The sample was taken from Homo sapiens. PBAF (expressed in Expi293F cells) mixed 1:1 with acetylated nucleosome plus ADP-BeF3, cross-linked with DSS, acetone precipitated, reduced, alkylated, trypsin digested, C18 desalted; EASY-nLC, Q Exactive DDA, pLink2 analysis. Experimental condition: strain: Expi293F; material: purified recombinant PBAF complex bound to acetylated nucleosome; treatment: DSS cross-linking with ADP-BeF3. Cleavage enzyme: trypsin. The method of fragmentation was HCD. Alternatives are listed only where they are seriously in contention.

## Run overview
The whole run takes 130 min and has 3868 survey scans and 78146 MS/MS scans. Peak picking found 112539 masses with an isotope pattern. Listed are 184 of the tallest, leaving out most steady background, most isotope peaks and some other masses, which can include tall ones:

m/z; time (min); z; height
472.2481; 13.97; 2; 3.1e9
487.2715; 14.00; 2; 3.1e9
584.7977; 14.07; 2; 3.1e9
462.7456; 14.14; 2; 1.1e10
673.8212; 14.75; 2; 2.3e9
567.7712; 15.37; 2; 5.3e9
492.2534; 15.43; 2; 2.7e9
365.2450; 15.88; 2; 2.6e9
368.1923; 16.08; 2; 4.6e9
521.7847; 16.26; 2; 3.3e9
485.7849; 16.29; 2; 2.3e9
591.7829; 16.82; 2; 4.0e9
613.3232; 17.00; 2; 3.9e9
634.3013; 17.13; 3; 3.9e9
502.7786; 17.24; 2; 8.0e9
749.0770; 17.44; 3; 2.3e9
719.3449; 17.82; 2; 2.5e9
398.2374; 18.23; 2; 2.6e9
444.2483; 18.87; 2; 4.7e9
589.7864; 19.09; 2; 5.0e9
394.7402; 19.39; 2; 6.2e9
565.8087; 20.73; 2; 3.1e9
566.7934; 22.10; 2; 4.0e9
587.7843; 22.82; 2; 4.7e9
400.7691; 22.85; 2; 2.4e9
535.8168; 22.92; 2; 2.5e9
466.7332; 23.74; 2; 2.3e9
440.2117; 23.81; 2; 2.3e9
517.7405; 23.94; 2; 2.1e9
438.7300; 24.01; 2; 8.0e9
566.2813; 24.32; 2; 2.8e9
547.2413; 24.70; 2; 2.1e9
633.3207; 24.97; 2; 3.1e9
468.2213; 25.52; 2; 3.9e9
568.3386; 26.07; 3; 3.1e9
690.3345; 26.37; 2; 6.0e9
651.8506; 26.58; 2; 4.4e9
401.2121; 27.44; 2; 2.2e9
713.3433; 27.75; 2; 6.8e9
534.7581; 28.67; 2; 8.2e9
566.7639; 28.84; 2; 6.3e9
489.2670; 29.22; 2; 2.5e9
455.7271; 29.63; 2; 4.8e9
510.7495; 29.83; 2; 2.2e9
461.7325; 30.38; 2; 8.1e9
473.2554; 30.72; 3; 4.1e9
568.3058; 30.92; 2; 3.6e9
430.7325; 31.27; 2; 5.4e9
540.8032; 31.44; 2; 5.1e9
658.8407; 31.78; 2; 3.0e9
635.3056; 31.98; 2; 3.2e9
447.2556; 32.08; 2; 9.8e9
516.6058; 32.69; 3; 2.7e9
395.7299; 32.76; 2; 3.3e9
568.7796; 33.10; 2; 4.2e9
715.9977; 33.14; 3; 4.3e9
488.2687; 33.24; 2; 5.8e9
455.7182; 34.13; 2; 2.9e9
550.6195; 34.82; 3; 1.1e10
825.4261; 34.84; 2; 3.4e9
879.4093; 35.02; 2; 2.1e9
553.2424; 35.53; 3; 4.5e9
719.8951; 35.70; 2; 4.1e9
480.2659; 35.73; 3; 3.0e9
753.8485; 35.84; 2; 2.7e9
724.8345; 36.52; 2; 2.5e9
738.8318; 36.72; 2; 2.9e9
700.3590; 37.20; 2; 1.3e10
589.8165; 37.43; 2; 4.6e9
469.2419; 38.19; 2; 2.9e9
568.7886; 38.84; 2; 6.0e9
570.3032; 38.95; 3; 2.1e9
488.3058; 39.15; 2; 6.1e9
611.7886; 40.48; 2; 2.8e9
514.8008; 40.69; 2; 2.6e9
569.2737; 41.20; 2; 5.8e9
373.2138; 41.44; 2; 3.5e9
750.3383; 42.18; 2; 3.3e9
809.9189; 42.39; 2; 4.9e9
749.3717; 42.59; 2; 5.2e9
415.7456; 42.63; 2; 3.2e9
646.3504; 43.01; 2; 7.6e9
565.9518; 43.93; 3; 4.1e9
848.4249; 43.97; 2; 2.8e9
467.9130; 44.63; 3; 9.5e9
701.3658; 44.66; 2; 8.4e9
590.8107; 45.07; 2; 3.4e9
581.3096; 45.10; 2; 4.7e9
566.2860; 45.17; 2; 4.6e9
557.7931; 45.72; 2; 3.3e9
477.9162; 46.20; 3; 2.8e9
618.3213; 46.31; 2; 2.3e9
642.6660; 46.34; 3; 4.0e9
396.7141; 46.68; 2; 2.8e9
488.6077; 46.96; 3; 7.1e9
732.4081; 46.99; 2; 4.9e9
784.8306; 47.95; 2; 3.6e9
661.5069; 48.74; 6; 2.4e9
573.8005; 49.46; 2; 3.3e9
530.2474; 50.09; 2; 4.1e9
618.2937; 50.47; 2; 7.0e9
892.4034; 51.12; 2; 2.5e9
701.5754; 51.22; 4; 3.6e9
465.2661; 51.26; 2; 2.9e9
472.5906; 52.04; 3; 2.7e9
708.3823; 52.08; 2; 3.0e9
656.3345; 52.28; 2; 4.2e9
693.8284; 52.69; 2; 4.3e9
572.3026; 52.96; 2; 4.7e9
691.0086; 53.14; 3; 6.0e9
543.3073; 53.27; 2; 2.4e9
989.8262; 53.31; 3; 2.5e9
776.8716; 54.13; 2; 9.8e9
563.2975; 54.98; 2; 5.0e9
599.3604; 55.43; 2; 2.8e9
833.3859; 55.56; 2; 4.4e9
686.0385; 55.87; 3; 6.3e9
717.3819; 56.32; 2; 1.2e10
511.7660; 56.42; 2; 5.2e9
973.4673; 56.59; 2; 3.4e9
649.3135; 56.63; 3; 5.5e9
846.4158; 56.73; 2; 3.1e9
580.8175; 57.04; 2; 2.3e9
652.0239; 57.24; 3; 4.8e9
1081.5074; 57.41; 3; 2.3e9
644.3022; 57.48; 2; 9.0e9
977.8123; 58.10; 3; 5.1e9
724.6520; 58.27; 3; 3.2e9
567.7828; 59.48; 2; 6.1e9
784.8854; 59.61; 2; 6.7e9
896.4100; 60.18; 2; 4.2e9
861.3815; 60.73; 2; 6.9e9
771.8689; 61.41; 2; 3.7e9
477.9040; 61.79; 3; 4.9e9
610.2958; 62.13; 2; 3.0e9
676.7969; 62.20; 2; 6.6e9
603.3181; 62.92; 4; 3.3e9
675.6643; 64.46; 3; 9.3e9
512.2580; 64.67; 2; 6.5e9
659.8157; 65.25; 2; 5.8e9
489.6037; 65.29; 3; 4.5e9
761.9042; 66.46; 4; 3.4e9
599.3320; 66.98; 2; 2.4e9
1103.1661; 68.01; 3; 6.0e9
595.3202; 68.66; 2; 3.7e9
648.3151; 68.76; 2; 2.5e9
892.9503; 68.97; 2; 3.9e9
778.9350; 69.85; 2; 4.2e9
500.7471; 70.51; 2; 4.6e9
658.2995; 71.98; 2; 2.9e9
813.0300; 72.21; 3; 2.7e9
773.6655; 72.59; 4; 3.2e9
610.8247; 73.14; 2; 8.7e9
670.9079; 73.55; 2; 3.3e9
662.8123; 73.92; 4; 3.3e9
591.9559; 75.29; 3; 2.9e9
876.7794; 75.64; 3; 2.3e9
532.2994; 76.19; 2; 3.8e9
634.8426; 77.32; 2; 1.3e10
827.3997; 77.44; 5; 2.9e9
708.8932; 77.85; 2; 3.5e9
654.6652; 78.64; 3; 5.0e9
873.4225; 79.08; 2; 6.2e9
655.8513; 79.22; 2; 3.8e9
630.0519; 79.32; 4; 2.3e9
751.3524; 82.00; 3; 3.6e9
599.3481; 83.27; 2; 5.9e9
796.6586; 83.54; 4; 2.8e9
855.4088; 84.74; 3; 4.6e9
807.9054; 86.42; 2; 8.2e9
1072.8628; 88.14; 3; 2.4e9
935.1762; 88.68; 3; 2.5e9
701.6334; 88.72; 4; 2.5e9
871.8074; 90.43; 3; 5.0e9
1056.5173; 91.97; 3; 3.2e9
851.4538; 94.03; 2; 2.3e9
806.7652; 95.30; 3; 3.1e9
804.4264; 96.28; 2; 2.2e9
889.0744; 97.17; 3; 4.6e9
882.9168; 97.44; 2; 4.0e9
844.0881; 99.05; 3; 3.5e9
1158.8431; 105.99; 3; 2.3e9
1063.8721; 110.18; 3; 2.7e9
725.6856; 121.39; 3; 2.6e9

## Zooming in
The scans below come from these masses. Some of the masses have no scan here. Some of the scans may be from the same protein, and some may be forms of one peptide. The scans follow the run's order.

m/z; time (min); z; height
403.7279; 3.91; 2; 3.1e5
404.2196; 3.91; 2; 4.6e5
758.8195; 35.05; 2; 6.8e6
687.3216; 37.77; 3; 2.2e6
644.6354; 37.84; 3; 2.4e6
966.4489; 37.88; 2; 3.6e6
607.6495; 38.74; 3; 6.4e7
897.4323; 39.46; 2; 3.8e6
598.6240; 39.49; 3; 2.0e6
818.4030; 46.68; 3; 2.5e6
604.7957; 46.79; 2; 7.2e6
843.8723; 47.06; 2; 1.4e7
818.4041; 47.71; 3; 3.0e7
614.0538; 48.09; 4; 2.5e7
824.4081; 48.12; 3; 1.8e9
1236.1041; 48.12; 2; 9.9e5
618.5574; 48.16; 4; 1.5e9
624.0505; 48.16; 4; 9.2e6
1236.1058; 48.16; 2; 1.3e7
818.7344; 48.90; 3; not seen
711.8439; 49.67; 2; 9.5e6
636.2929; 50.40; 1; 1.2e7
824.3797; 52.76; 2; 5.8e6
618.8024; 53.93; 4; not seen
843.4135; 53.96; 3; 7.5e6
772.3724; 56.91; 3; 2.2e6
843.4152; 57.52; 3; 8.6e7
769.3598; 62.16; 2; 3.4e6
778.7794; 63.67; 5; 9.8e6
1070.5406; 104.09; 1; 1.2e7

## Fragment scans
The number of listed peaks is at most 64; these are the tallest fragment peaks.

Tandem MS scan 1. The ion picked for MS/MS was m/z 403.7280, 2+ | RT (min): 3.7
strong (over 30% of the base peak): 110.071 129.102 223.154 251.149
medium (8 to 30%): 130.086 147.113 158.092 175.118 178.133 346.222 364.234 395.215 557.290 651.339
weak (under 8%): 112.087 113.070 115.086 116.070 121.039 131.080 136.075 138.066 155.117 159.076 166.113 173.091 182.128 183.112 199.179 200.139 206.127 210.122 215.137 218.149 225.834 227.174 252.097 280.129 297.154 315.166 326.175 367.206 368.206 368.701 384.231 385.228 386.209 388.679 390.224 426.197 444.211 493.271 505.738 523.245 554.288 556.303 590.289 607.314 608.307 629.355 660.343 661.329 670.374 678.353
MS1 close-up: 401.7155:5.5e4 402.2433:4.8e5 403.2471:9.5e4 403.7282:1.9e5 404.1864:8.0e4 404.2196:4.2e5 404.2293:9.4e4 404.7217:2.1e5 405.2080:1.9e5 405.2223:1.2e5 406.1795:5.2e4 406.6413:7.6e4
Peptide candidates: not identified

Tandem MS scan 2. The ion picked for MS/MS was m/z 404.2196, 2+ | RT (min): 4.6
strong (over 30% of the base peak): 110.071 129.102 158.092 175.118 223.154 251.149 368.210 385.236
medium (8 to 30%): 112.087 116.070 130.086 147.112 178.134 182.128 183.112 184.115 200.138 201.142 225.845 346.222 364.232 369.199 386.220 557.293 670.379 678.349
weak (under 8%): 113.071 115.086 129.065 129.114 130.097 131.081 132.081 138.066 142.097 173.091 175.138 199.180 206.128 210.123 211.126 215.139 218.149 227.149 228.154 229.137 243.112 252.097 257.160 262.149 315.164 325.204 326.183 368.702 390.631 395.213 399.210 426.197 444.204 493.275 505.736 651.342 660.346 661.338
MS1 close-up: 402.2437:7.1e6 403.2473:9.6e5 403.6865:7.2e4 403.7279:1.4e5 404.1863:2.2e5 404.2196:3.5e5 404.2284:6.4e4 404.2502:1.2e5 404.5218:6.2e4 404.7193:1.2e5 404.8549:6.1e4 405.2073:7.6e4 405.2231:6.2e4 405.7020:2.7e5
Peptide candidates:
1. HIIEN[-17.0265]AK [highly likely]
Protein: SWI/SNF-related matrix-associated actin-dependent regulator of chromatin subfamily A member 4 (SMARCA4, P51532) (or a close relative)
Marked peaks: 110.071 [imm H], 129.102 [y1-H2O], 130.086 [y1-NH3], 147.112 [y1], 200.138 [y2-H2O], 218.149 [y2], 223.154 [a2], 251.149 [b2], 315.164 [y3], 346.222 [b3-H2O], 364.232 [b3], 395.213 [parent-H2O^2], 426.197 [y4-H2O], 444.204 [y4], 493.275 [b4], 557.293 [y5], 670.379 [y6]

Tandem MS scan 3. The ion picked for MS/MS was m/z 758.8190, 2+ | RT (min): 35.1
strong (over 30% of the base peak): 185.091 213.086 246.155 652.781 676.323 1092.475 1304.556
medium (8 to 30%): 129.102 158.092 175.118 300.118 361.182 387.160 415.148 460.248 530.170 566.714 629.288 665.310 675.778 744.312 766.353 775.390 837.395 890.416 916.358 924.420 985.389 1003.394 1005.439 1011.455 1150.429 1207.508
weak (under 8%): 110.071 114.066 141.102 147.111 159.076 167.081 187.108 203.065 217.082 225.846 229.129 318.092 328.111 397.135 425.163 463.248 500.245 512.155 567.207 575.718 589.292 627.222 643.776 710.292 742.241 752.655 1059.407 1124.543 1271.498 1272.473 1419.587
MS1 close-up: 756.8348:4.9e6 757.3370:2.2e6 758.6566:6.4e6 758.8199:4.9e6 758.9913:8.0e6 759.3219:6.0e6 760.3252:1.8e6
Peptide candidates:
1. PDPDSDDVSEVDAR [almost certain]
Protein: SWI/SNF-related matrix-associated actin-dependent regulator of chromatin subfamily A member 4 (SMARCA4, P51532)
Marked peaks: 158.092 [y1-NH3], 175.118 [y1], 185.091 [a2], 187.108 [internal VS], 203.065 [internal DS], 213.086 [b2], 217.082 [internal SE], 229.129 [y2-NH3], 246.155 [y2], 300.118 [internal PDS], 318.092 [internal DSD], 328.111 [internal DPD], 361.182 [y3], 415.148 [internal DPDS], 425.163 [b4], 460.248 [y4], 530.170 [internal PDSDD], 589.292 [y5], 627.222 [b6], 643.776 [y12-H2O^2], 652.781 [y12^2], 676.323 [y6], 710.292 [y13^2], 742.241 [b7], 775.390 [y7], 890.416 [y8], 1005.439 [y9], 1092.475 [y10], 1207.508 [y11], 1271.498 [b12], 1304.556 [y12], 1419.587 [y13]

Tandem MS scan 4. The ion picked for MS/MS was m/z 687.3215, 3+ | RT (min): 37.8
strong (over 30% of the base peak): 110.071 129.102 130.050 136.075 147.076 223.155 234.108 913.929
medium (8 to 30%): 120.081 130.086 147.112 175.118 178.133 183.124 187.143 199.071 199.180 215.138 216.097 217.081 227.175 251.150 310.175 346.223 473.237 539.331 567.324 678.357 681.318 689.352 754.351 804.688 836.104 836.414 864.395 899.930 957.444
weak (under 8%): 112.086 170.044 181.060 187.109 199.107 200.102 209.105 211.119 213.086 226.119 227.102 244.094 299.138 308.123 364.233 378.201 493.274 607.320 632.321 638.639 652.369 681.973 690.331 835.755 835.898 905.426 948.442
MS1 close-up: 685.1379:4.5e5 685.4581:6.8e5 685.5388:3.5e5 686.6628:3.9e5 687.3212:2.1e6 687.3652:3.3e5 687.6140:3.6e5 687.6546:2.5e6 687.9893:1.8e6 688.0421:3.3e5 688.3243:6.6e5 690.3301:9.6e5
Relative to scan 2, the neutral mass is about 1252.52 Da heavier. Recurring here: scan 2's b2, b3 and b4.
Peptide candidates:
1. HIIENAKQDVDDEYGVSQ [almost certain]
Protein: SWI/SNF-related matrix-associated actin-dependent regulator of chromatin subfamily A member 4 (SMARCA4, P51532)
Marked peaks: 110.071 [imm H], 130.050 [y1-NH3], 136.075 [imm Y], 147.076 [y1], 187.109 [internal VS], 199.180 [internal II-CO], 216.097 [y2-H2O], 217.081 [y2-NH3], 223.155 [a2], 227.175 [internal II], 234.108 [y2], 244.094 [internal EN], 251.150 [b2], 346.223 [b3-H2O], 364.233 [b3], 493.274 [b4], 607.320 [b5], 632.321 [b11^2], 678.357 [b6], 681.318 [parent-H2O^3], 754.351 [b13^2], 864.395 [b15^2], 913.929 [b16^2], 948.442 [b17-H2O^2], 957.444 [b17^2]

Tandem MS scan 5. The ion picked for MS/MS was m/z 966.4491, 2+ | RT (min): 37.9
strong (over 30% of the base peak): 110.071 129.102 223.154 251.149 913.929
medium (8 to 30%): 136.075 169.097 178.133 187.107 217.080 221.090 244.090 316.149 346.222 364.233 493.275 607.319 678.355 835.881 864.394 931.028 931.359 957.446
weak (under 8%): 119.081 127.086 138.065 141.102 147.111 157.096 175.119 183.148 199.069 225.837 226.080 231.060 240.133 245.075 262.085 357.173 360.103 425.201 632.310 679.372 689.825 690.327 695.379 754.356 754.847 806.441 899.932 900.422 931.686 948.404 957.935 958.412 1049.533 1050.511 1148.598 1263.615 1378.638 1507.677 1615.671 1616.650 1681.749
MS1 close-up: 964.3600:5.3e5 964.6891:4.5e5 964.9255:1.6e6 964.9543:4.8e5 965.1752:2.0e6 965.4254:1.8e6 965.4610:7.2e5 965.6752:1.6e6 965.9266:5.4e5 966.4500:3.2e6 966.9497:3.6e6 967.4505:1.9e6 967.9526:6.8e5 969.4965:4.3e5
Compared with scan 4, the neutral mass is about 128.06 Da lighter. Shared peaks include that scan's b3, b4, b5, b6, b11^2, b13^2, b15^2 and b16^2.
Peptide candidates:
1. HIIENAKQDVDDEYGVS [almost certain]
Protein: SWI/SNF-related matrix-associated actin-dependent regulator of chromatin subfamily A member 4 (SMARCA4, P51532)
Marked peaks: 110.071 [imm H], 129.102 [internal GV-CO], 136.075 [imm Y], 157.096 [internal GV], 187.107 [y2-H2O], 217.080 [internal DE-CO], 221.090 [internal YG], 223.154 [a2], 226.080 [internal EN-H2O], 231.060 [internal DD], 244.090 [internal EN], 245.075 [internal DE], 251.149 [b2], 346.222 [b3-H2O], 357.173 [internal IEN], 360.103 [internal DDE], 364.233 [b3], 425.201 [y4], 493.275 [b4], 607.319 [b5], 632.310 [b11^2], 678.355 [b6], 689.825 [b12^2], 690.327 [b12^2 13C], 754.356 [b13^2], 806.441 [b7], 835.881 [b14^2], 864.394 [b15^2], 913.929 [b16^2], 957.446 [parent-H2O^2], 957.935 [parent-NH3^2], 1049.533 [b9], 1148.598 [b10], 1263.615 [b11], 1378.638 [b12], 1507.677 [b13], 1681.749 [y15]

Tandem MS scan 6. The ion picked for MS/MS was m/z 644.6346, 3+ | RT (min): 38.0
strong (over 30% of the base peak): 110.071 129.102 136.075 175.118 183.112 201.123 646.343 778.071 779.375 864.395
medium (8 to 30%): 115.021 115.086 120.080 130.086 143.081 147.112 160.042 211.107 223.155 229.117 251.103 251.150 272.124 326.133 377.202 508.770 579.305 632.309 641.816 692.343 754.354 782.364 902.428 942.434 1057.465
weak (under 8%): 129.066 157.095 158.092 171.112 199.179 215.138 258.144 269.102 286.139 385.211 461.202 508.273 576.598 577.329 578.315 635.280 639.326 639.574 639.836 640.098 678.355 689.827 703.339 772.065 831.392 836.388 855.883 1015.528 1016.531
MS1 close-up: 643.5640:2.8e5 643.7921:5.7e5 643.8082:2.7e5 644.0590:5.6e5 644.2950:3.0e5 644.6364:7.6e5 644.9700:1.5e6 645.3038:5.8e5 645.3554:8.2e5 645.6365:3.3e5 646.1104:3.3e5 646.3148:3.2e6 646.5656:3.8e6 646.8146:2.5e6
The same neutral mass as scan 5, in a different charge state and at about the same time. The peaks in common include that scan's b2, b6, b11^2, b12^2, b13^2 and b15^2.
Peptide candidates:
1. HIIENAKQDVDDEYGVS [about even]
Protein: SWI/SNF-related matrix-associated actin-dependent regulator of chromatin subfamily A member 4 (SMARCA4, P51532), if the peptide is right
Marked peaks: 110.071 [imm H], 136.075 [imm Y], 223.155 [a2], 251.150 [b2], 632.309 [b11^2], 678.355 [b6], 689.827 [b12^2], 754.354 [b13^2], 855.883 [b15-NH3^2], 864.395 [b15^2]

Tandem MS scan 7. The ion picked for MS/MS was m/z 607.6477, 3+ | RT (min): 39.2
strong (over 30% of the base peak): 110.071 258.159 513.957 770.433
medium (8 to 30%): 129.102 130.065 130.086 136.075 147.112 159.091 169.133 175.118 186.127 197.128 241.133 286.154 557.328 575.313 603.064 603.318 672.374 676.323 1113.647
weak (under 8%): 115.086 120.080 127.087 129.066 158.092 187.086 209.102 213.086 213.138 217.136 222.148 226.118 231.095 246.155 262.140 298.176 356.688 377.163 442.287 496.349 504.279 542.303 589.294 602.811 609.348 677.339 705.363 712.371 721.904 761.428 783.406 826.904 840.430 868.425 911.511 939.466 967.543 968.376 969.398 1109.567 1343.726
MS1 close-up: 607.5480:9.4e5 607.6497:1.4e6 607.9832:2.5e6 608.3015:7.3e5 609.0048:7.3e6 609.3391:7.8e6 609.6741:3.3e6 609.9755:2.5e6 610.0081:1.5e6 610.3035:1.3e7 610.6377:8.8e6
Peptide candidates:
1. RGLQSYYAVAHAVTER [almost certain]
Protein: SWI/SNF-related matrix-associated actin-dependent regulator of chromatin subfamily A member 4 (SMARCA4, P51532)
Marked peaks: 110.071 [imm H], 136.075 [imm Y], 158.092 [y1-NH3], 175.118 [y1], 286.154 [y2-H2O], 356.688 [y6^2], 504.279 [y4], 542.303 [b5], 575.313 [y5], 705.363 [b6], 712.371 [y6], 783.406 [y7], 840.430 [a7], 868.425 [b7], 939.466 [b8], 1109.567 [b10]

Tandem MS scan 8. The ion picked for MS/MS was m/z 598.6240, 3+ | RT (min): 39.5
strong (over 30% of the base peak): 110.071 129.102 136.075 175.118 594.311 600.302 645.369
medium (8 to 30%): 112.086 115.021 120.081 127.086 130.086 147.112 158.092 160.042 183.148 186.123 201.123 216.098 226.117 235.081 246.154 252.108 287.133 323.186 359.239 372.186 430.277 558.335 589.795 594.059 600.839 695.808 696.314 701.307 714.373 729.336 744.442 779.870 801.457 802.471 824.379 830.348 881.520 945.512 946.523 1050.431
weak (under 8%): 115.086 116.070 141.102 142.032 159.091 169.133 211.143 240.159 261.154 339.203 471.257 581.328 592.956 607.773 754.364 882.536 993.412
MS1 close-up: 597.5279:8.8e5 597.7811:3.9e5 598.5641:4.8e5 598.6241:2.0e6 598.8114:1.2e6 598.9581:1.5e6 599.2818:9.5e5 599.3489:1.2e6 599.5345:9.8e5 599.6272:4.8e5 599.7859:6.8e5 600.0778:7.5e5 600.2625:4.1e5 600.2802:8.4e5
Peptide candidates:
1. KQDVDDEYGVSQALAR [almost certain]
Protein: SWI/SNF-related matrix-associated actin-dependent regulator of chromatin subfamily A member 4 (SMARCA4, P51532)
Marked peaks: 112.086 [imm R-NH3], 120.081 [b2-H2O^2], 136.075 [imm Y], 158.092 [y1-NH3], 175.118 [y1], 216.098 [internal SQ], 246.154 [y2], 287.133 [internal SQA], 323.186 [y6^2], 359.239 [y3], 372.186 [b3], 430.277 [y4], 471.257 [b4], 558.335 [y5], 592.956 [parent-NH3^3], 645.369 [y6], 701.307 [b6], 744.442 [y7], 801.457 [y8], 824.379 [y15-H2O^2], 830.348 [b7], 993.412 [b8], 1050.431 [b9]

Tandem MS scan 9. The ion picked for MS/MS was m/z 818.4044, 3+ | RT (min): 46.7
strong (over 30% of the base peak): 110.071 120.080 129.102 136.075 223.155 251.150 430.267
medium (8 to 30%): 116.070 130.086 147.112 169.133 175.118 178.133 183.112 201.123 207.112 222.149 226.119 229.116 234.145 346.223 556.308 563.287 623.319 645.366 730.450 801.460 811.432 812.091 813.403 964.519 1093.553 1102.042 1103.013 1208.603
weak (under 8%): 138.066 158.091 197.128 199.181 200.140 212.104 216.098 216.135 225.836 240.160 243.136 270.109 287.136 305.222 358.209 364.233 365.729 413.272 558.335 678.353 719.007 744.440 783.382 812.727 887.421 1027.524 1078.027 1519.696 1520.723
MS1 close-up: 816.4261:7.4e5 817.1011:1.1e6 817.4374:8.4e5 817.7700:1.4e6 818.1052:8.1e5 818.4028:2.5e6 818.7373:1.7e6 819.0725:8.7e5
Peptide candidates:
1. HIIENAKQDVD[-18.0106]DEYGVSQALAR [about even]
2. HIIENAKQD[-18.0106]VDDEYGVSQALAR [about even]
The doubt is over which residue is modified.
Protein: SWI/SNF-related matrix-associated actin-dependent regulator of chromatin subfamily A member 4 (SMARCA4, P51532)
Marked peaks for the leading candidate: 110.071 [imm H], 136.075 [imm Y], 158.091 [y1-NH3], 175.118 [y1], 200.140 [internal AK], 216.098 [internal SQ], 223.155 [a2], 251.150 [b2], 287.136 [internal SQA], 346.223 [b3-H2O], 364.233 [b3], 558.335 [y5], 623.319 [b11^2], 645.366 [y6], 678.353 [b6], 744.440 [y7], 801.460 [y8], 812.727 [parent-NH3^3], 964.519 [y9], 1093.553 [y10], 1102.042 [y20^2], 1208.603 [y11], 1519.696 [y14]

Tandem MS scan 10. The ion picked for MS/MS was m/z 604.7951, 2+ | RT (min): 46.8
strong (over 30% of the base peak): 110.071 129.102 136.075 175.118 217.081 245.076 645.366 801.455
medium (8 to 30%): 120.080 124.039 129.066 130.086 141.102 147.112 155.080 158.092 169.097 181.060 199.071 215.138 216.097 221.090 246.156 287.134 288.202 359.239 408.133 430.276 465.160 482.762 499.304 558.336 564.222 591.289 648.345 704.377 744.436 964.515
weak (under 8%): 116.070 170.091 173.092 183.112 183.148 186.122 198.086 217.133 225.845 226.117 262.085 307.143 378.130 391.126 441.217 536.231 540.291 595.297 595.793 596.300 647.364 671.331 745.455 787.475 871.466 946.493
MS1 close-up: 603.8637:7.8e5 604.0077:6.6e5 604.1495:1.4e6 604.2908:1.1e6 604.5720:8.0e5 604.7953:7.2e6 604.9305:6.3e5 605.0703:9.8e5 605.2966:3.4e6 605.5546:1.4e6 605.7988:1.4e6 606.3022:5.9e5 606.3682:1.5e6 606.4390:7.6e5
Against scan 8, this peptide measures about 585.27 Da lighter. Shared peaks include scan 8's y1, y2, y3, y4, y5, y6, y7 and y8. Shifted by that mass: that scan's b7 to 245.076 (b2 here), b9 to 465.160 (b4 here).
Peptide candidates:
1. DEYGVSQALAR [almost certain]
Protein: SWI/SNF-related matrix-associated actin-dependent regulator of chromatin subfamily A member 4 (SMARCA4, P51532)
Marked peaks: 136.075 [imm Y], 158.092 [y1-NH3], 175.118 [y1], 198.086 [internal SQ-H2O], 216.097 [internal SQ], 217.081 [a2], 221.090 [internal YG], 245.076 [b2], 246.156 [y2], 287.134 [internal SQA], 359.239 [y3], 430.276 [y4], 465.160 [b4], 482.762 [y9^2], 558.336 [y5], 595.793 [parent-H2O^2], 596.300 [parent-H2O^2 13C], 645.366 [y6], 744.436 [y7], 801.455 [y8], 964.515 [y9]

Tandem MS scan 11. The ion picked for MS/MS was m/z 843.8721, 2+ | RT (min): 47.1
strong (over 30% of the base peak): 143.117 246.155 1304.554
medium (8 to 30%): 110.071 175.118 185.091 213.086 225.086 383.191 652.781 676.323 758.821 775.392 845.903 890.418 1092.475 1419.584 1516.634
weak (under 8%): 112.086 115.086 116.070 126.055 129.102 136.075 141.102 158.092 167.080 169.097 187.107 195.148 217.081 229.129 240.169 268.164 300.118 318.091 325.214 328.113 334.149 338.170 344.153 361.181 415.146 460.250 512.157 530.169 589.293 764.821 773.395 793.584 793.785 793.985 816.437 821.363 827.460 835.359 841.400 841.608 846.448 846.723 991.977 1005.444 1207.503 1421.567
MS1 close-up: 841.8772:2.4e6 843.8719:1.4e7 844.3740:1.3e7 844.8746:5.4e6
Relative to scan 3, the neutral mass is about 170.11 Da heavier. The peaks in common include scan 3's y7, y8, y9, y10, y11, y12, y12^2 and y13. Shifted by that mass: scan 3's b2 to 383.191 (b3 here).
Peptide candidates:
1. [+57.0215]-IPDPDSDDVSEVDAR [highly likely]
Protein: SWI/SNF-related matrix-associated actin-dependent regulator of chromatin subfamily A member 4 (SMARCA4, P51532)
Marked peaks: 112.086 [imm R-NH3], 143.117 [a1], 158.092 [y1-NH3], 169.097 [internal VS-H2O], 175.118 [y1], 185.091 [internal PD-CO], 187.107 [internal VS], 213.086 [internal PD], 217.081 [internal SE], 229.129 [y2-NH3], 240.169 [a2], 246.155 [y2], 268.164 [b2], 300.118 [internal PDS], 318.091 [internal DSD], 328.113 [internal DPD], 344.153 [y3-NH3], 361.181 [y3], 383.191 [b3], 415.146 [internal DPDS], 460.250 [y4], 530.169 [internal PDSDD], 589.293 [y5], 652.781 [y12^2], 676.323 [y6], 758.821 [y14^2], 775.392 [y7], 835.359 [parent-NH3^2], 890.418 [y8], 1005.444 [y9], 1092.475 [y10], 1207.503 [y11], 1304.554 [y12], 1419.584 [y13], 1516.634 [y14]

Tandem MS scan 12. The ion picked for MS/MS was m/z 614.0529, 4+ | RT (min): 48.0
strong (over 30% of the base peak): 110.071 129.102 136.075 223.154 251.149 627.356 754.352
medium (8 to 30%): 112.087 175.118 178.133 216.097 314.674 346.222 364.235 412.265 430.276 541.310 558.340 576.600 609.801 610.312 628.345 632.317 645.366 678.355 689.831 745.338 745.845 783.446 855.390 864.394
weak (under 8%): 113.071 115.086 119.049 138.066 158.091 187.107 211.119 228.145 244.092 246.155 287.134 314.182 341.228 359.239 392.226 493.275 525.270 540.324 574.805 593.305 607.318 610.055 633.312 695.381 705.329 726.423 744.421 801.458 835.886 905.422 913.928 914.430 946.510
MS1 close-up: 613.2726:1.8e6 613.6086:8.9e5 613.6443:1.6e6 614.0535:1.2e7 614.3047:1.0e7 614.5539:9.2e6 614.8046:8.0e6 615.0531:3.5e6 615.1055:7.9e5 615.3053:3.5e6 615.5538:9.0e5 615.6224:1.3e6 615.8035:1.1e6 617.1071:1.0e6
Against scan 4, this peptide measures about 393.24 Da heavier. Shared peaks include that scan's b3, b4, b5, b6, b11^2, b13^2, b15^2 and b16^2. Moved by the same mass: that scan's y2 to 627.356 (y6 here).
Peptide candidates:
1. HIIENAKQDVDDEYGVS[-18.0106]QALAR [highly likely]
Protein: SWI/SNF-related matrix-associated actin-dependent regulator of chromatin subfamily A member 4 (SMARCA4, P51532)
Marked peaks: 110.071 [imm H], 112.087 [imm R-NH3], 136.075 [imm Y], 158.091 [y1-NH3], 175.118 [y1], 216.097 [internal EN-CO], 223.154 [a2], 228.145 [y2-H2O], 244.092 [internal EN], 246.155 [y2], 251.149 [b2], 314.182 [y6^2], 341.228 [y3-H2O], 346.222 [b3-H2O], 359.239 [y3], 364.235 [b3], 392.226 [y8^2], 412.265 [y4-H2O], 430.276 [y4], 493.275 [b4], 525.270 [b9^2], 541.310 [y5-NH3], 558.340 [y5], 574.805 [b10^2], 576.600 [b15^3], 607.318 [b5], 609.801 [parent-NH3^4], 610.055 [parent-NH3^4 13C], 610.312 [parent-NH3^4 13C2], 627.356 [y6], 632.317 [b11^2], 678.355 [b6], 689.831 [b12^2], 726.423 [y7], 745.845 [b13-NH3^2], 754.352 [b13^2], 783.446 [y8], 835.886 [b14^2], 855.390 [b15-H2O^2], 864.394 [b15^2], 905.422 [b16-NH3^2], 913.928 [b16^2], 914.430 [b16^2 13C], 946.510 [y9]

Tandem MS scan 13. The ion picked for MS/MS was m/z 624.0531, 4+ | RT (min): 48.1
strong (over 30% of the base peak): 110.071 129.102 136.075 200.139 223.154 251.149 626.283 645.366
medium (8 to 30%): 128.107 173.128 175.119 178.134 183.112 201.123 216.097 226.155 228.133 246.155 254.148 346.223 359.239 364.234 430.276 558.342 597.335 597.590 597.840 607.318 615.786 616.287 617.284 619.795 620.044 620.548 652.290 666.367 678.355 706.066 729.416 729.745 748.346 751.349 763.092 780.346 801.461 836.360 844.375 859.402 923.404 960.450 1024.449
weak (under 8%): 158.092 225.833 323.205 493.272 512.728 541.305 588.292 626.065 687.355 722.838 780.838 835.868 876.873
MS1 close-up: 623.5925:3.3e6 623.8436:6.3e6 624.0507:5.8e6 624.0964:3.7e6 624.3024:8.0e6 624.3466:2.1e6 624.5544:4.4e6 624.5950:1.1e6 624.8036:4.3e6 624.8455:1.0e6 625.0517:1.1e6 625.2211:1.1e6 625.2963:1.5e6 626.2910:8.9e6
Compared with scan 12, the neutral mass is about 40.00 Da heavier. The peaks in common include that scan's b4, b5, b6, y1, y2, y3, y4 and y5.
Peptide candidates:
1. HIIENAKQDVDDEYGVSQALAR with a sodium ion in place of a proton (+21.982 Da) (unlocalised) [highly likely]
Protein: SWI/SNF-related matrix-associated actin-dependent regulator of chromatin subfamily A member 4 (SMARCA4, P51532)
Marked peaks: 110.071 [imm H], 136.075 [imm Y], 158.092 [y1-NH3], 175.119 [y1], 200.139 [internal AK], 216.097 [internal SQ], 223.154 [a2], 246.155 [y2], 251.149 [b2], 346.223 [b3-H2O], 359.239 [y3], 364.234 [b3], 430.276 [y4], 493.272 [b4], 541.305 [y5-NH3], 558.342 [y5], 607.318 [b5], 615.786 [y11^2], 616.287 [y11^2 13C], 619.795 [parent-NH3^4], 620.044 [parent-NH3^4 13C], 645.366 [y6], 678.355 [b6], 722.838 [y13^2], 748.346 [y20^3], 780.346 [y14^2], 801.461 [y8], 835.868 [y15-NH3^2], 844.375 [y15^2]

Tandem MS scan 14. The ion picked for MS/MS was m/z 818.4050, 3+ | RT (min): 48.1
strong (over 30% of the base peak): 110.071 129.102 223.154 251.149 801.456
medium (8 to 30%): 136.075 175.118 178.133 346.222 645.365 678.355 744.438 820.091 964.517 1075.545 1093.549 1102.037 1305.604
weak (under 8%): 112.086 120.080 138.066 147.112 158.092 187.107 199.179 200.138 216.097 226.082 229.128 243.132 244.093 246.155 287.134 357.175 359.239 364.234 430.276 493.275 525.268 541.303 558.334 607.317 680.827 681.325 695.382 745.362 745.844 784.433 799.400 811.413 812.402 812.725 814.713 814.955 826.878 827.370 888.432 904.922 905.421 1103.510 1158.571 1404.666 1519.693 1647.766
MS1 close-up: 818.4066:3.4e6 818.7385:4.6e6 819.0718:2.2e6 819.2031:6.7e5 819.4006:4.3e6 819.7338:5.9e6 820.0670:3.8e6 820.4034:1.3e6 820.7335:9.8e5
Peptide candidates:
1. HIIENAKQDVDD[-18.0106]EYGVSQALAR [about even]
2. HIIENAKQDVD[-18.0106]DEYGVSQALAR [about even]
The doubt is over which residue is modified.
Protein: SWI/SNF-related matrix-associated actin-dependent regulator of chromatin subfamily A member 4 (SMARCA4, P51532)
Marked peaks for the leading candidate: 110.071 [imm H], 112.086 [imm R-NH3], 136.075 [imm Y], 158.092 [y1-NH3], 175.118 [y1], 187.107 [internal VS], 200.138 [internal AK], 216.097 [internal SQ], 223.154 [a2], 226.082 [internal EN-H2O], 229.128 [y2-NH3], 243.132 [internal IE], 244.093 [internal EN], 246.155 [y2], 251.149 [b2], 287.134 [internal SQA], 346.222 [b3-H2O], 357.175 [internal IEN], 359.239 [y3], 364.234 [b3], 430.276 [y4], 493.275 [b4], 525.268 [b9^2], 541.303 [y5-NH3], 558.334 [y5], 607.317 [b5], 645.365 [y6], 678.355 [b6], 680.827 [b12^2], 681.325 [b12^2 13C], 744.438 [y7], 784.433 [y8-NH3], 801.456 [y8], 812.402 [parent-H2O^3], 812.725 [parent-NH3^3], 826.878 [b14^2], 888.432 [y16^2], 904.922 [b16^2], 905.421 [b16^2 13C], 964.517 [y9], 1075.545 [y10-H2O], 1093.549 [y10], 1102.037 [y20^2], 1158.571 [y21^2], 1305.604 [y12], 1404.666 [y13], 1519.693 [y14], 1647.766 [y15]

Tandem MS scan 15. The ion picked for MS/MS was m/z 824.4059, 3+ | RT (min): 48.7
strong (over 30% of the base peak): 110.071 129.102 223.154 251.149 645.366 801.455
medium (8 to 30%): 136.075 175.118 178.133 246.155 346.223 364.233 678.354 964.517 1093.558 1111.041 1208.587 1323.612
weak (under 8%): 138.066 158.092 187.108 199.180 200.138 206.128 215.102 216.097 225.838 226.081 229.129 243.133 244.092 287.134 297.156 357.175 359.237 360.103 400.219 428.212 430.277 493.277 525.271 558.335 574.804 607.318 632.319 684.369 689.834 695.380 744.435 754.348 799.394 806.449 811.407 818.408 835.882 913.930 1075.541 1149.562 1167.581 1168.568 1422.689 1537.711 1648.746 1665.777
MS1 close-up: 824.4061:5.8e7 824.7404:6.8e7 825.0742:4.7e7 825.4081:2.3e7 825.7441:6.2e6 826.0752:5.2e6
Compared with scan 12, this peptide measures about 18.01 Da heavier. The peaks in common include that scan's b13^2, b14^2, b16^2, y1, y2, y3, y4 and y5. Shifted by that mass: scan 12's y6 to 645.366, y7 to 744.435, y8 to 801.455, y9 to 964.517.
Peptide candidates:
1. HIIENAKQDVDDEYGVSQALAR [almost certain]
Protein: SWI/SNF-related matrix-associated actin-dependent regulator of chromatin subfamily A member 4 (SMARCA4, P51532)
Marked peaks: 110.071 [imm H], 136.075 [imm Y], 158.092 [y1-NH3], 175.118 [y1], 187.108 [internal VS], 200.138 [internal AK], 215.102 [internal DV], 216.097 [internal SQ], 223.154 [a2], 226.081 [internal EN-H2O], 229.129 [y2-NH3], 243.133 [internal IE], 244.092 [internal EN], 246.155 [y2], 251.149 [b2], 287.134 [internal SQA], 346.223 [b3-H2O], 357.175 [internal IEN], 359.237 [y3], 360.103 [internal DDE], 364.233 [b3], 400.219 [internal SQAL], 428.212 [internal IENA], 430.277 [y4], 493.277 [b4], 525.271 [b9^2], 558.335 [y5], 574.804 [b10^2], 607.318 [b5], 632.319 [b11^2], 645.366 [y6], 678.354 [b6], 689.834 [b12^2], 744.435 [y7], 754.348 [b13^2], 801.455 [y8], 806.449 [b7], 818.408 [parent-H2O^3], 835.882 [b14^2], 913.930 [b16^2], 964.517 [y9], 1075.541 [y10-H2O], 1093.558 [y10], 1111.041 [y20^2], 1167.581 [y21^2], 1208.587 [y11], 1323.612 [y12], 1422.689 [y13], 1537.711 [y14], 1648.746 [y15-NH3], 1665.777 [y15]

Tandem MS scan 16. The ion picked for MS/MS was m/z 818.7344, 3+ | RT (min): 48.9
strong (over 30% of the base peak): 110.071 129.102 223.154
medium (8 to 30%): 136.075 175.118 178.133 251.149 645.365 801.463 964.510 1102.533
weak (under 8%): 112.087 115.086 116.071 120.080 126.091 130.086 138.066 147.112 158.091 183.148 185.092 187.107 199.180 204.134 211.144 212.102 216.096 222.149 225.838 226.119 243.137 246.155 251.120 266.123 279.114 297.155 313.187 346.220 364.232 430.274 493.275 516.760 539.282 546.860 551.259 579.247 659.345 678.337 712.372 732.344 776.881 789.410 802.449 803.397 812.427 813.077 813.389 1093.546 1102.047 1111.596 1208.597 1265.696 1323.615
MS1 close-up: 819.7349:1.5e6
Against scan 15, this peptide measures about 17.01 Da lighter. Recurring here: that scan's y2, y4, y6, y8, y9, y10, y11 and y12. Shifted by that mass, divided by the ion's charge: scan 15's b9^2 to 516.760, y20^2 to 1102.533.
Peptide candidates:
1. HIIEN[-17.0265]AKQDVDDEYGVSQALAR [about even]
2. HIIENAKQ[-17.0265]DVDDEYGVSQALAR [less likely]
The doubt is over which residue is modified.
Protein: SWI/SNF-related matrix-associated actin-dependent regulator of chromatin subfamily A member 4 (SMARCA4, P51532), if the peptide is right
Marked peaks for the leading candidate: 110.071 [imm H], 112.087 [imm R-NH3], 136.075 [imm Y], 158.091 [y1-NH3], 175.118 [y1], 187.107 [internal VS], 216.096 [internal SQ], 223.154 [a2], 246.155 [y2], 251.149 [b2], 297.155 [internal N[-17.0265]AK], 313.187 [internal QAL], 346.220 [b3-H2O], 364.232 [b3], 430.274 [y4], 493.275 [b4], 516.760 [b9^2], 645.365 [y6], 789.410 [b7], 801.463 [y8], 964.510 [y9], 1093.546 [y10], 1102.533 [y20^2], 1208.597 [y11], 1323.615 [y12]

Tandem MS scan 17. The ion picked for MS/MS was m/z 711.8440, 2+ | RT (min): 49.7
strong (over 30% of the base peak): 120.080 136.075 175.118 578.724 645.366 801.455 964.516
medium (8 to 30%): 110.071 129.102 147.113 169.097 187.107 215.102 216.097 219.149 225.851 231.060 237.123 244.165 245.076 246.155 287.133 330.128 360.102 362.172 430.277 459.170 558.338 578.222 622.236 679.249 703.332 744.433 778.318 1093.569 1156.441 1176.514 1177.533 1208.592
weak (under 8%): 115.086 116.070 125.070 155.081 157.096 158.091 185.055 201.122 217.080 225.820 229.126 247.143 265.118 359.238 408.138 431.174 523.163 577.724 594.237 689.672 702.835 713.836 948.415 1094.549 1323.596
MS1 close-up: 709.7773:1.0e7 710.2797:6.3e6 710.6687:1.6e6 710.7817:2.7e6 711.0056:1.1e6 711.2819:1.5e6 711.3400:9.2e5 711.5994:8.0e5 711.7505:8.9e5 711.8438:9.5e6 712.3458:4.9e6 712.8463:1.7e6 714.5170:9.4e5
Relative to scan 10, the neutral mass is about 214.10 Da heavier. Recurring here: that scan's y2, y3, y4, y5, y6, y7, y8 and y9. Moved by the same mass: scan 10's b2 to 459.170 (b4 here), b4 to 679.249 (b6 here).
Peptide candidates:
1. VDDEYGVSQALAR [almost certain]
Protein: SWI/SNF-related matrix-associated actin-dependent regulator of chromatin subfamily A member 4 (SMARCA4, P51532)
Marked peaks: 129.102 [internal GV-CO], 136.075 [imm Y], 157.096 [internal GV], 158.091 [y1-NH3], 175.118 [y1], 187.107 [a2], 215.102 [b2], 216.097 [internal SQ], 217.080 [internal DE-CO], 229.126 [y2-NH3], 231.060 [internal DD], 245.076 [internal DE], 246.155 [y2], 287.133 [internal SQA], 330.128 [b3], 359.238 [y3], 360.102 [internal DDE], 408.138 [internal DEY], 430.277 [y4], 431.174 [a4], 459.170 [b4], 523.163 [internal DDEY], 558.338 [y5], 594.237 [a5], 622.236 [b5], 645.366 [y6], 679.249 [b6], 702.835 [parent-H2O^2], 703.332 [parent-NH3^2], 744.433 [y7], 778.318 [b7], 801.455 [y8], 964.516 [y9], 1093.569 [y10], 1177.533 [b11], 1208.592 [y11]

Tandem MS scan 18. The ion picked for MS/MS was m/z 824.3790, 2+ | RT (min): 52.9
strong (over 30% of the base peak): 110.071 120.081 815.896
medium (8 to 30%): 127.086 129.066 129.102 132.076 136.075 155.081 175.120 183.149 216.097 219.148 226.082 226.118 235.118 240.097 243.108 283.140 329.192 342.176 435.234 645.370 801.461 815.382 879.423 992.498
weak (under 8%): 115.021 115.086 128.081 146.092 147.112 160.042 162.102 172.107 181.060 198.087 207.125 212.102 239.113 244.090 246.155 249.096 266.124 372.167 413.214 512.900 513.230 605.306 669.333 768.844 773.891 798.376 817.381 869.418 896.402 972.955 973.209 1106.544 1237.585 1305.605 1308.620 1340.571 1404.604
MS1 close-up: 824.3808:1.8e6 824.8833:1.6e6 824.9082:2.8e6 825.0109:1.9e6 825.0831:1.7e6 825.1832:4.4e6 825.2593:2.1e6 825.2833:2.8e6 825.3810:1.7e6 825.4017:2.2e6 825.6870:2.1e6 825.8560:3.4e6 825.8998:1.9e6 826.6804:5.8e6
Peptide candidates:
1. QDVDD[-18.0106]EYGVSQALAR [less likely]
2. QDVD[-18.0106]DEYGVSQALAR [less likely]
3. QDVDDE[-18.0106]YGVSQALAR [less likely]
The doubt is over which residue is modified.
Protein: SWI/SNF-related matrix-associated actin-dependent regulator of chromatin subfamily A member 4 (SMARCA4, P51532), if the peptide is right
Marked peaks for the leading candidate: 136.075 [imm Y], 175.120 [y1], 216.097 [a2], 226.082 [b2-H2O], 244.090 [b2], 246.155 [y2], 645.370 [y6], 801.461 [y8], 815.382 [parent-H2O^2], 1305.605 [y12]

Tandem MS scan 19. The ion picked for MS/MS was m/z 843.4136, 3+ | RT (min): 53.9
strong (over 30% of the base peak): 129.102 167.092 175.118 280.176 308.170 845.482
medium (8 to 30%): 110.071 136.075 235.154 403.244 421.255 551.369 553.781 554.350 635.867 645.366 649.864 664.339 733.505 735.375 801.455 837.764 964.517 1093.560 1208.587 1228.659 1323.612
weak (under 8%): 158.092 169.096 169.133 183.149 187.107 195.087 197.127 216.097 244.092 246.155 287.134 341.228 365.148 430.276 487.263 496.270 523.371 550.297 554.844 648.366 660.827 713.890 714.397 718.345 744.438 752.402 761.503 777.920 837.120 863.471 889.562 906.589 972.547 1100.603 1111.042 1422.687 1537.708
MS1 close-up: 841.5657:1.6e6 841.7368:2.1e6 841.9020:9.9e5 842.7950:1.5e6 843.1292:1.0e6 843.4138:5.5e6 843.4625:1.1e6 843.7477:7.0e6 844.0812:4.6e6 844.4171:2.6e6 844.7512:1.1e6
Peptide candidates:
1. H[+57.0215]IIENAKQDVDDEYGVSQALAR [about even]
2. [+57.0215]-HIIENAKQDVDDEYGVSQALAR [about even]
The doubt is over which residue is modified.
Protein: SWI/SNF-related matrix-associated actin-dependent regulator of chromatin subfamily A member 4 (SMARCA4, P51532)
Marked peaks for the leading candidate: 110.071 [imm H], 136.075 [imm Y], 158.092 [y1-NH3], 167.092 [a1], 169.096 [internal VS-H2O], 175.118 [y1], 187.107 [internal VS], 216.097 [internal SQ], 244.092 [internal EN], 246.155 [y2], 280.176 [a2], 287.134 [internal SQA], 308.170 [b2], 341.228 [y3-H2O], 403.244 [b3-H2O], 421.255 [b3], 430.276 [y4], 487.263 [b8-H2O^2], 496.270 [b8^2], 550.297 [b4], 553.781 [b9^2], 645.366 [y6], 660.827 [b11^2], 664.339 [b5], 718.345 [b12^2], 735.375 [b6], 744.438 [y7], 801.455 [y8], 863.471 [b7], 964.517 [y9], 1093.560 [y10], 1111.042 [y20^2], 1208.587 [y11], 1323.612 [y12], 1422.687 [y13], 1537.708 [y14]

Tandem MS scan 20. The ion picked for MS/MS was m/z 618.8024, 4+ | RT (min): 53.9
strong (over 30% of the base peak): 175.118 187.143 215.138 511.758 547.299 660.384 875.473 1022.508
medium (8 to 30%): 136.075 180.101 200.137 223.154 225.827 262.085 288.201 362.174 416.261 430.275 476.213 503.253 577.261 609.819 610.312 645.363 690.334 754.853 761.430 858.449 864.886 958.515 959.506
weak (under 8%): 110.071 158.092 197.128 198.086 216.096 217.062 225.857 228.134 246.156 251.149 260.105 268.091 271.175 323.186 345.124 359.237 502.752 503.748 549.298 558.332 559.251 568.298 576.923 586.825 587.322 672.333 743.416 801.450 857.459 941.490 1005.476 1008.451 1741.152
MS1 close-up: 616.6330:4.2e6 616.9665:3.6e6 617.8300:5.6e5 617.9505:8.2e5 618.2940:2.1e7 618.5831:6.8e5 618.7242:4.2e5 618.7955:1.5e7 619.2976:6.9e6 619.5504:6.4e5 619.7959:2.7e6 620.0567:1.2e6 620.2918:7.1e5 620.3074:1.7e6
Compared with scan 15, the neutral mass is about 0.98 Da heavier. Recurring here: scan 15's b2, y1, y2, y3, y4, y5, y6 and y8. Shifted by that mass, divided by the ion's charge: that scan's b13^2 to 754.853.
Peptide candidates:
1. HIIEN[+0.9840]AKQDVDDEYGVSQALAR [more likely than not]
2. HIIENAKQ[+0.9840]DVDDEYGVSQALAR [less likely]
The doubt is over which residue is modified.
Protein: SWI/SNF-related matrix-associated actin-dependent regulator of chromatin subfamily A member 4 (SMARCA4, P51532)
Marked peaks for the leading candidate: 110.071 [imm H], 136.075 [imm Y], 158.092 [y1-NH3], 175.118 [y1], 223.154 [a2], 246.156 [y2], 251.149 [b2], 323.186 [y6^2], 359.237 [y3], 430.275 [y4], 558.332 [y5], 576.923 [b15^3], 645.363 [y6], 754.853 [b13^2], 801.450 [y8], 864.886 [b15^2]

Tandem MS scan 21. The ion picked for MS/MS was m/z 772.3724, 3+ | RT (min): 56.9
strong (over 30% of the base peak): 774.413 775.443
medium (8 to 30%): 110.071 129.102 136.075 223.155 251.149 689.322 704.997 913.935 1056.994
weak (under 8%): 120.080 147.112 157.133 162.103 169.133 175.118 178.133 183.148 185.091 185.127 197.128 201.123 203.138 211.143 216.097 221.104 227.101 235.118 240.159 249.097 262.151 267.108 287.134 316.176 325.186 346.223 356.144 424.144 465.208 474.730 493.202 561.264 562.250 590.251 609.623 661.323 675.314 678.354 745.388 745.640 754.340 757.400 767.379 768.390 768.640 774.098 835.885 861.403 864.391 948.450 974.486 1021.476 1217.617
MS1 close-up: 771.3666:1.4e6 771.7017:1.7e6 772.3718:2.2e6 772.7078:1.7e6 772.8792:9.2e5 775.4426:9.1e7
Relative to scan 15, the neutral mass is about 156.10 Da lighter. The peaks in common include that scan's b2, b6, b14^2 and b16^2. Moved by the same mass: scan 15's y3 to 203.138 (y2 here).
Peptide candidates:
1. HIIENAKQDVDDEYGVSQALA [highly likely]
Protein: SWI/SNF-related matrix-associated actin-dependent regulator of chromatin subfamily A member 4 (SMARCA4, P51532)
Marked peaks: 110.071 [imm H], 136.075 [imm Y], 185.127 [y2-H2O], 203.138 [y2], 223.155 [a2], 251.149 [b2], 287.134 [internal SQA], 346.223 [b3-H2O], 661.323 [b6-NH3], 678.354 [b6], 835.885 [b14^2], 864.391 [b15^2], 913.935 [b16^2], 948.450 [b17-H2O^2], 1021.476 [b18^2], 1056.994 [b19^2]

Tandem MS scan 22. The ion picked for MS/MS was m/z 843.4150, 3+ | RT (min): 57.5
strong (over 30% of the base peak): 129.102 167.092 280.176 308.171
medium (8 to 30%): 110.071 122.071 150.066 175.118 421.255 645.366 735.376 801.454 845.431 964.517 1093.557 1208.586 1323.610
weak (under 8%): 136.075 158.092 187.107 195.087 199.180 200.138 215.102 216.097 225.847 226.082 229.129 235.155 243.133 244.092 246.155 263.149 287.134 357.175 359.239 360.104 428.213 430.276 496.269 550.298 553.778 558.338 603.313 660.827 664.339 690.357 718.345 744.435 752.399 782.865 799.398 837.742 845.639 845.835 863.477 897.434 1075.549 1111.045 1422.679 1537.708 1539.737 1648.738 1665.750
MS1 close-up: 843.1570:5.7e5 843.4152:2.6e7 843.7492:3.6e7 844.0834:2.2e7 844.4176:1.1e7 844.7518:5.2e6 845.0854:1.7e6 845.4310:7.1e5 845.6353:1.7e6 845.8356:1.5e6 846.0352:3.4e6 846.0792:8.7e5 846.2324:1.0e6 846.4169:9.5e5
Compared with scan 15, this peptide measures about 57.03 Da heavier. Shared peaks include scan 15's y9, y10, y11, y12, y13, y14, y15 and y20^2. Moved by the same mass: scan 15's b2 to 308.171, b3 to 421.255, b4 to 550.298, b5 to 664.339, b6 to 735.376.
Peptide candidates:
1. [+57.0215]-HIIENAKQDVDDEYGVSQALAR [about even]
2. H[+57.0215]IIENAKQDVDDEYGVSQALAR [about even]
The doubt is over which residue is modified.
Protein: SWI/SNF-related matrix-associated actin-dependent regulator of chromatin subfamily A member 4 (SMARCA4, P51532)
Marked peaks for the leading candidate: 110.071 [imm H], 136.075 [imm Y], 158.092 [y1-NH3], 167.092 [a1], 175.118 [y1], 187.107 [internal VS], 195.087 [b1], 200.138 [internal AK], 215.102 [internal DV], 216.097 [internal SQ], 226.082 [internal EN-H2O], 229.129 [y2-NH3], 243.133 [internal IE], 244.092 [internal EN], 246.155 [y2], 280.176 [a2], 287.134 [internal SQA], 308.171 [b2], 357.175 [internal IEN], 359.239 [y3], 360.104 [internal DDE], 421.255 [b3], 428.213 [internal IENA], 430.276 [y4], 496.269 [b8^2], 550.298 [b4], 553.778 [b9^2], 558.338 [y5], 603.313 [b10^2], 645.366 [y6], 660.827 [b11^2], 664.339 [b5], 718.345 [b12^2], 735.376 [b6], 744.435 [y7], 782.865 [b13^2], 801.454 [y8], 837.742 [parent-NH3^3], 863.477 [b7], 897.434 [y16^2], 964.517 [y9], 1075.549 [y10-H2O], 1093.557 [y10], 1111.045 [y20^2], 1208.586 [y11], 1323.610 [y12], 1422.679 [y13], 1537.708 [y14], 1648.738 [y15-NH3], 1665.750 [y15]

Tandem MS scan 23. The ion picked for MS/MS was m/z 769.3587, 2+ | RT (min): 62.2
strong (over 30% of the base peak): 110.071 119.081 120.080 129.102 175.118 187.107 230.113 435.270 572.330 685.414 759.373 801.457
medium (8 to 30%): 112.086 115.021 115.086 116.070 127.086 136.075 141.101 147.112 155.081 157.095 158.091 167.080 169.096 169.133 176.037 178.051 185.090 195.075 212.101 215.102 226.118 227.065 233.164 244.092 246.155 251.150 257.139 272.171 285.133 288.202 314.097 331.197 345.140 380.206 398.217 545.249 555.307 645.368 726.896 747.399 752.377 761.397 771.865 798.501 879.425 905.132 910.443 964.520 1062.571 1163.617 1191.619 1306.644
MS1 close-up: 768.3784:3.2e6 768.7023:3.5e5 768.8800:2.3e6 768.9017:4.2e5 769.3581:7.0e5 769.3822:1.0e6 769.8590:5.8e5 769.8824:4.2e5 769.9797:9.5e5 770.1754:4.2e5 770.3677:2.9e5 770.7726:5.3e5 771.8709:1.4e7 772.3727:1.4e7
Relative to scan 17, this peptide measures about 115.03 Da heavier. The peaks in common include that scan's y1, y2, y6, y8 and y9.
Peptide candidates:
1. DVDDEYGVSQALAR [more likely than not]
Protein: SWI/SNF-related matrix-associated actin-dependent regulator of chromatin subfamily A member 4 (SMARCA4, P51532), if the peptide is right
Marked peaks: 112.086 [imm R-NH3], 136.075 [imm Y], 158.091 [y1-NH3], 175.118 [y1], 187.107 [a2], 215.102 [b2], 246.155 [y2], 645.368 [y6], 801.457 [y8], 964.520 [y9]

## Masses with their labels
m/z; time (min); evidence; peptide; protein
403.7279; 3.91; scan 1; unknown; -
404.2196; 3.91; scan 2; HIIEN[-17.0265]AK; SMARCA4 (or a close relative)
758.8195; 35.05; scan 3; PDPDSDDVSEVDAR; SMARCA4
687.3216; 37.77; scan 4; HIIENAKQDVDDEYGVSQ; SMARCA4
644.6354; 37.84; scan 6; HIIENAKQDVDDEYGVS (uncertain); SMARCA4, if the peptide is right
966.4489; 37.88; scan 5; HIIENAKQDVDDEYGVS; SMARCA4
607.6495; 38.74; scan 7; RGLQSYYAVAHAVTER; SMARCA4
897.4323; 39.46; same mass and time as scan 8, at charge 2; KQDVDDEYGVSQALAR; SMARCA4
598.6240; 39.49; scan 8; KQDVDDEYGVSQALAR; SMARCA4
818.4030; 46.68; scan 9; HIIENAKQDVD[-18.0106]DEYGVSQALAR (site uncertain); SMARCA4
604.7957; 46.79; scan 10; DEYGVSQALAR; SMARCA4
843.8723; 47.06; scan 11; [+57.0215]-IPDPDSDDVSEVDAR; SMARCA4
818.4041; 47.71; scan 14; HIIENAKQDVDD[-18.0106]EYGVSQALAR (site uncertain); SMARCA4
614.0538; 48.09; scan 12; HIIENAKQDVDDEYGVS[-18.0106]QALAR; SMARCA4
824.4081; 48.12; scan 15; HIIENAKQDVDDEYGVSQALAR; SMARCA4
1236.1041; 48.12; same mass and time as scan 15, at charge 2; HIIENAKQDVDDEYGVSQALAR; SMARCA4
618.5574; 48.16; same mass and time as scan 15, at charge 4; HIIENAKQDVDDEYGVSQALAR; SMARCA4
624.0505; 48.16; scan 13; HIIENAKQDVDDEYGVSQALAR with a sodium ion in place of a proton (+21.982 Da) (unlocalised); SMARCA4
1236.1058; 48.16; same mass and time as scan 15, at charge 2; HIIENAKQDVDDEYGVSQALAR; SMARCA4
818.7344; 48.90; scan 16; HIIEN[-17.0265]AKQDVDDEYGVSQALAR (uncertain); SMARCA4, if the peptide is right
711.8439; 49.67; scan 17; VDDEYGVSQALAR; SMARCA4
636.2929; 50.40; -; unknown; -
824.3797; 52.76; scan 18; QDVDD[-18.0106]EYGVSQALAR (only a guess); SMARCA4, if the peptide is right
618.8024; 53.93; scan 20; HIIEN[+0.9840]AKQDVDDEYGVSQALAR (site uncertain); SMARCA4
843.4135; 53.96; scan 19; H[+57.0215]IIENAKQDVDDEYGVSQALAR (site uncertain); SMARCA4
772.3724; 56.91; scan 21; HIIENAKQDVDDEYGVSQALA; SMARCA4
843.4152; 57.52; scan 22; [+57.0215]-HIIENAKQDVDDEYGVSQALAR (site uncertain); SMARCA4
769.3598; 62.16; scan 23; DVDDEYGVSQALAR (uncertain); SMARCA4, if the peptide is right
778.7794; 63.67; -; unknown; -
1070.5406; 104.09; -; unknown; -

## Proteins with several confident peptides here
- Scans 2, 3, 4, 5, 7, 8, 9, 10, 11, 12, 13, 14, 15, 17, 19, 20, 21 and 22: 11 peptides of SWI/SNF-related matrix-associated actin-dependent regulator of chromatin subfamily A member 4 (SMARCA4, P51532). These scans cover residues 690-741 of its 1647 residues. 1 of the peptides could also come from a close relative. Scans 6, 16, 18 and 23 may belong here too.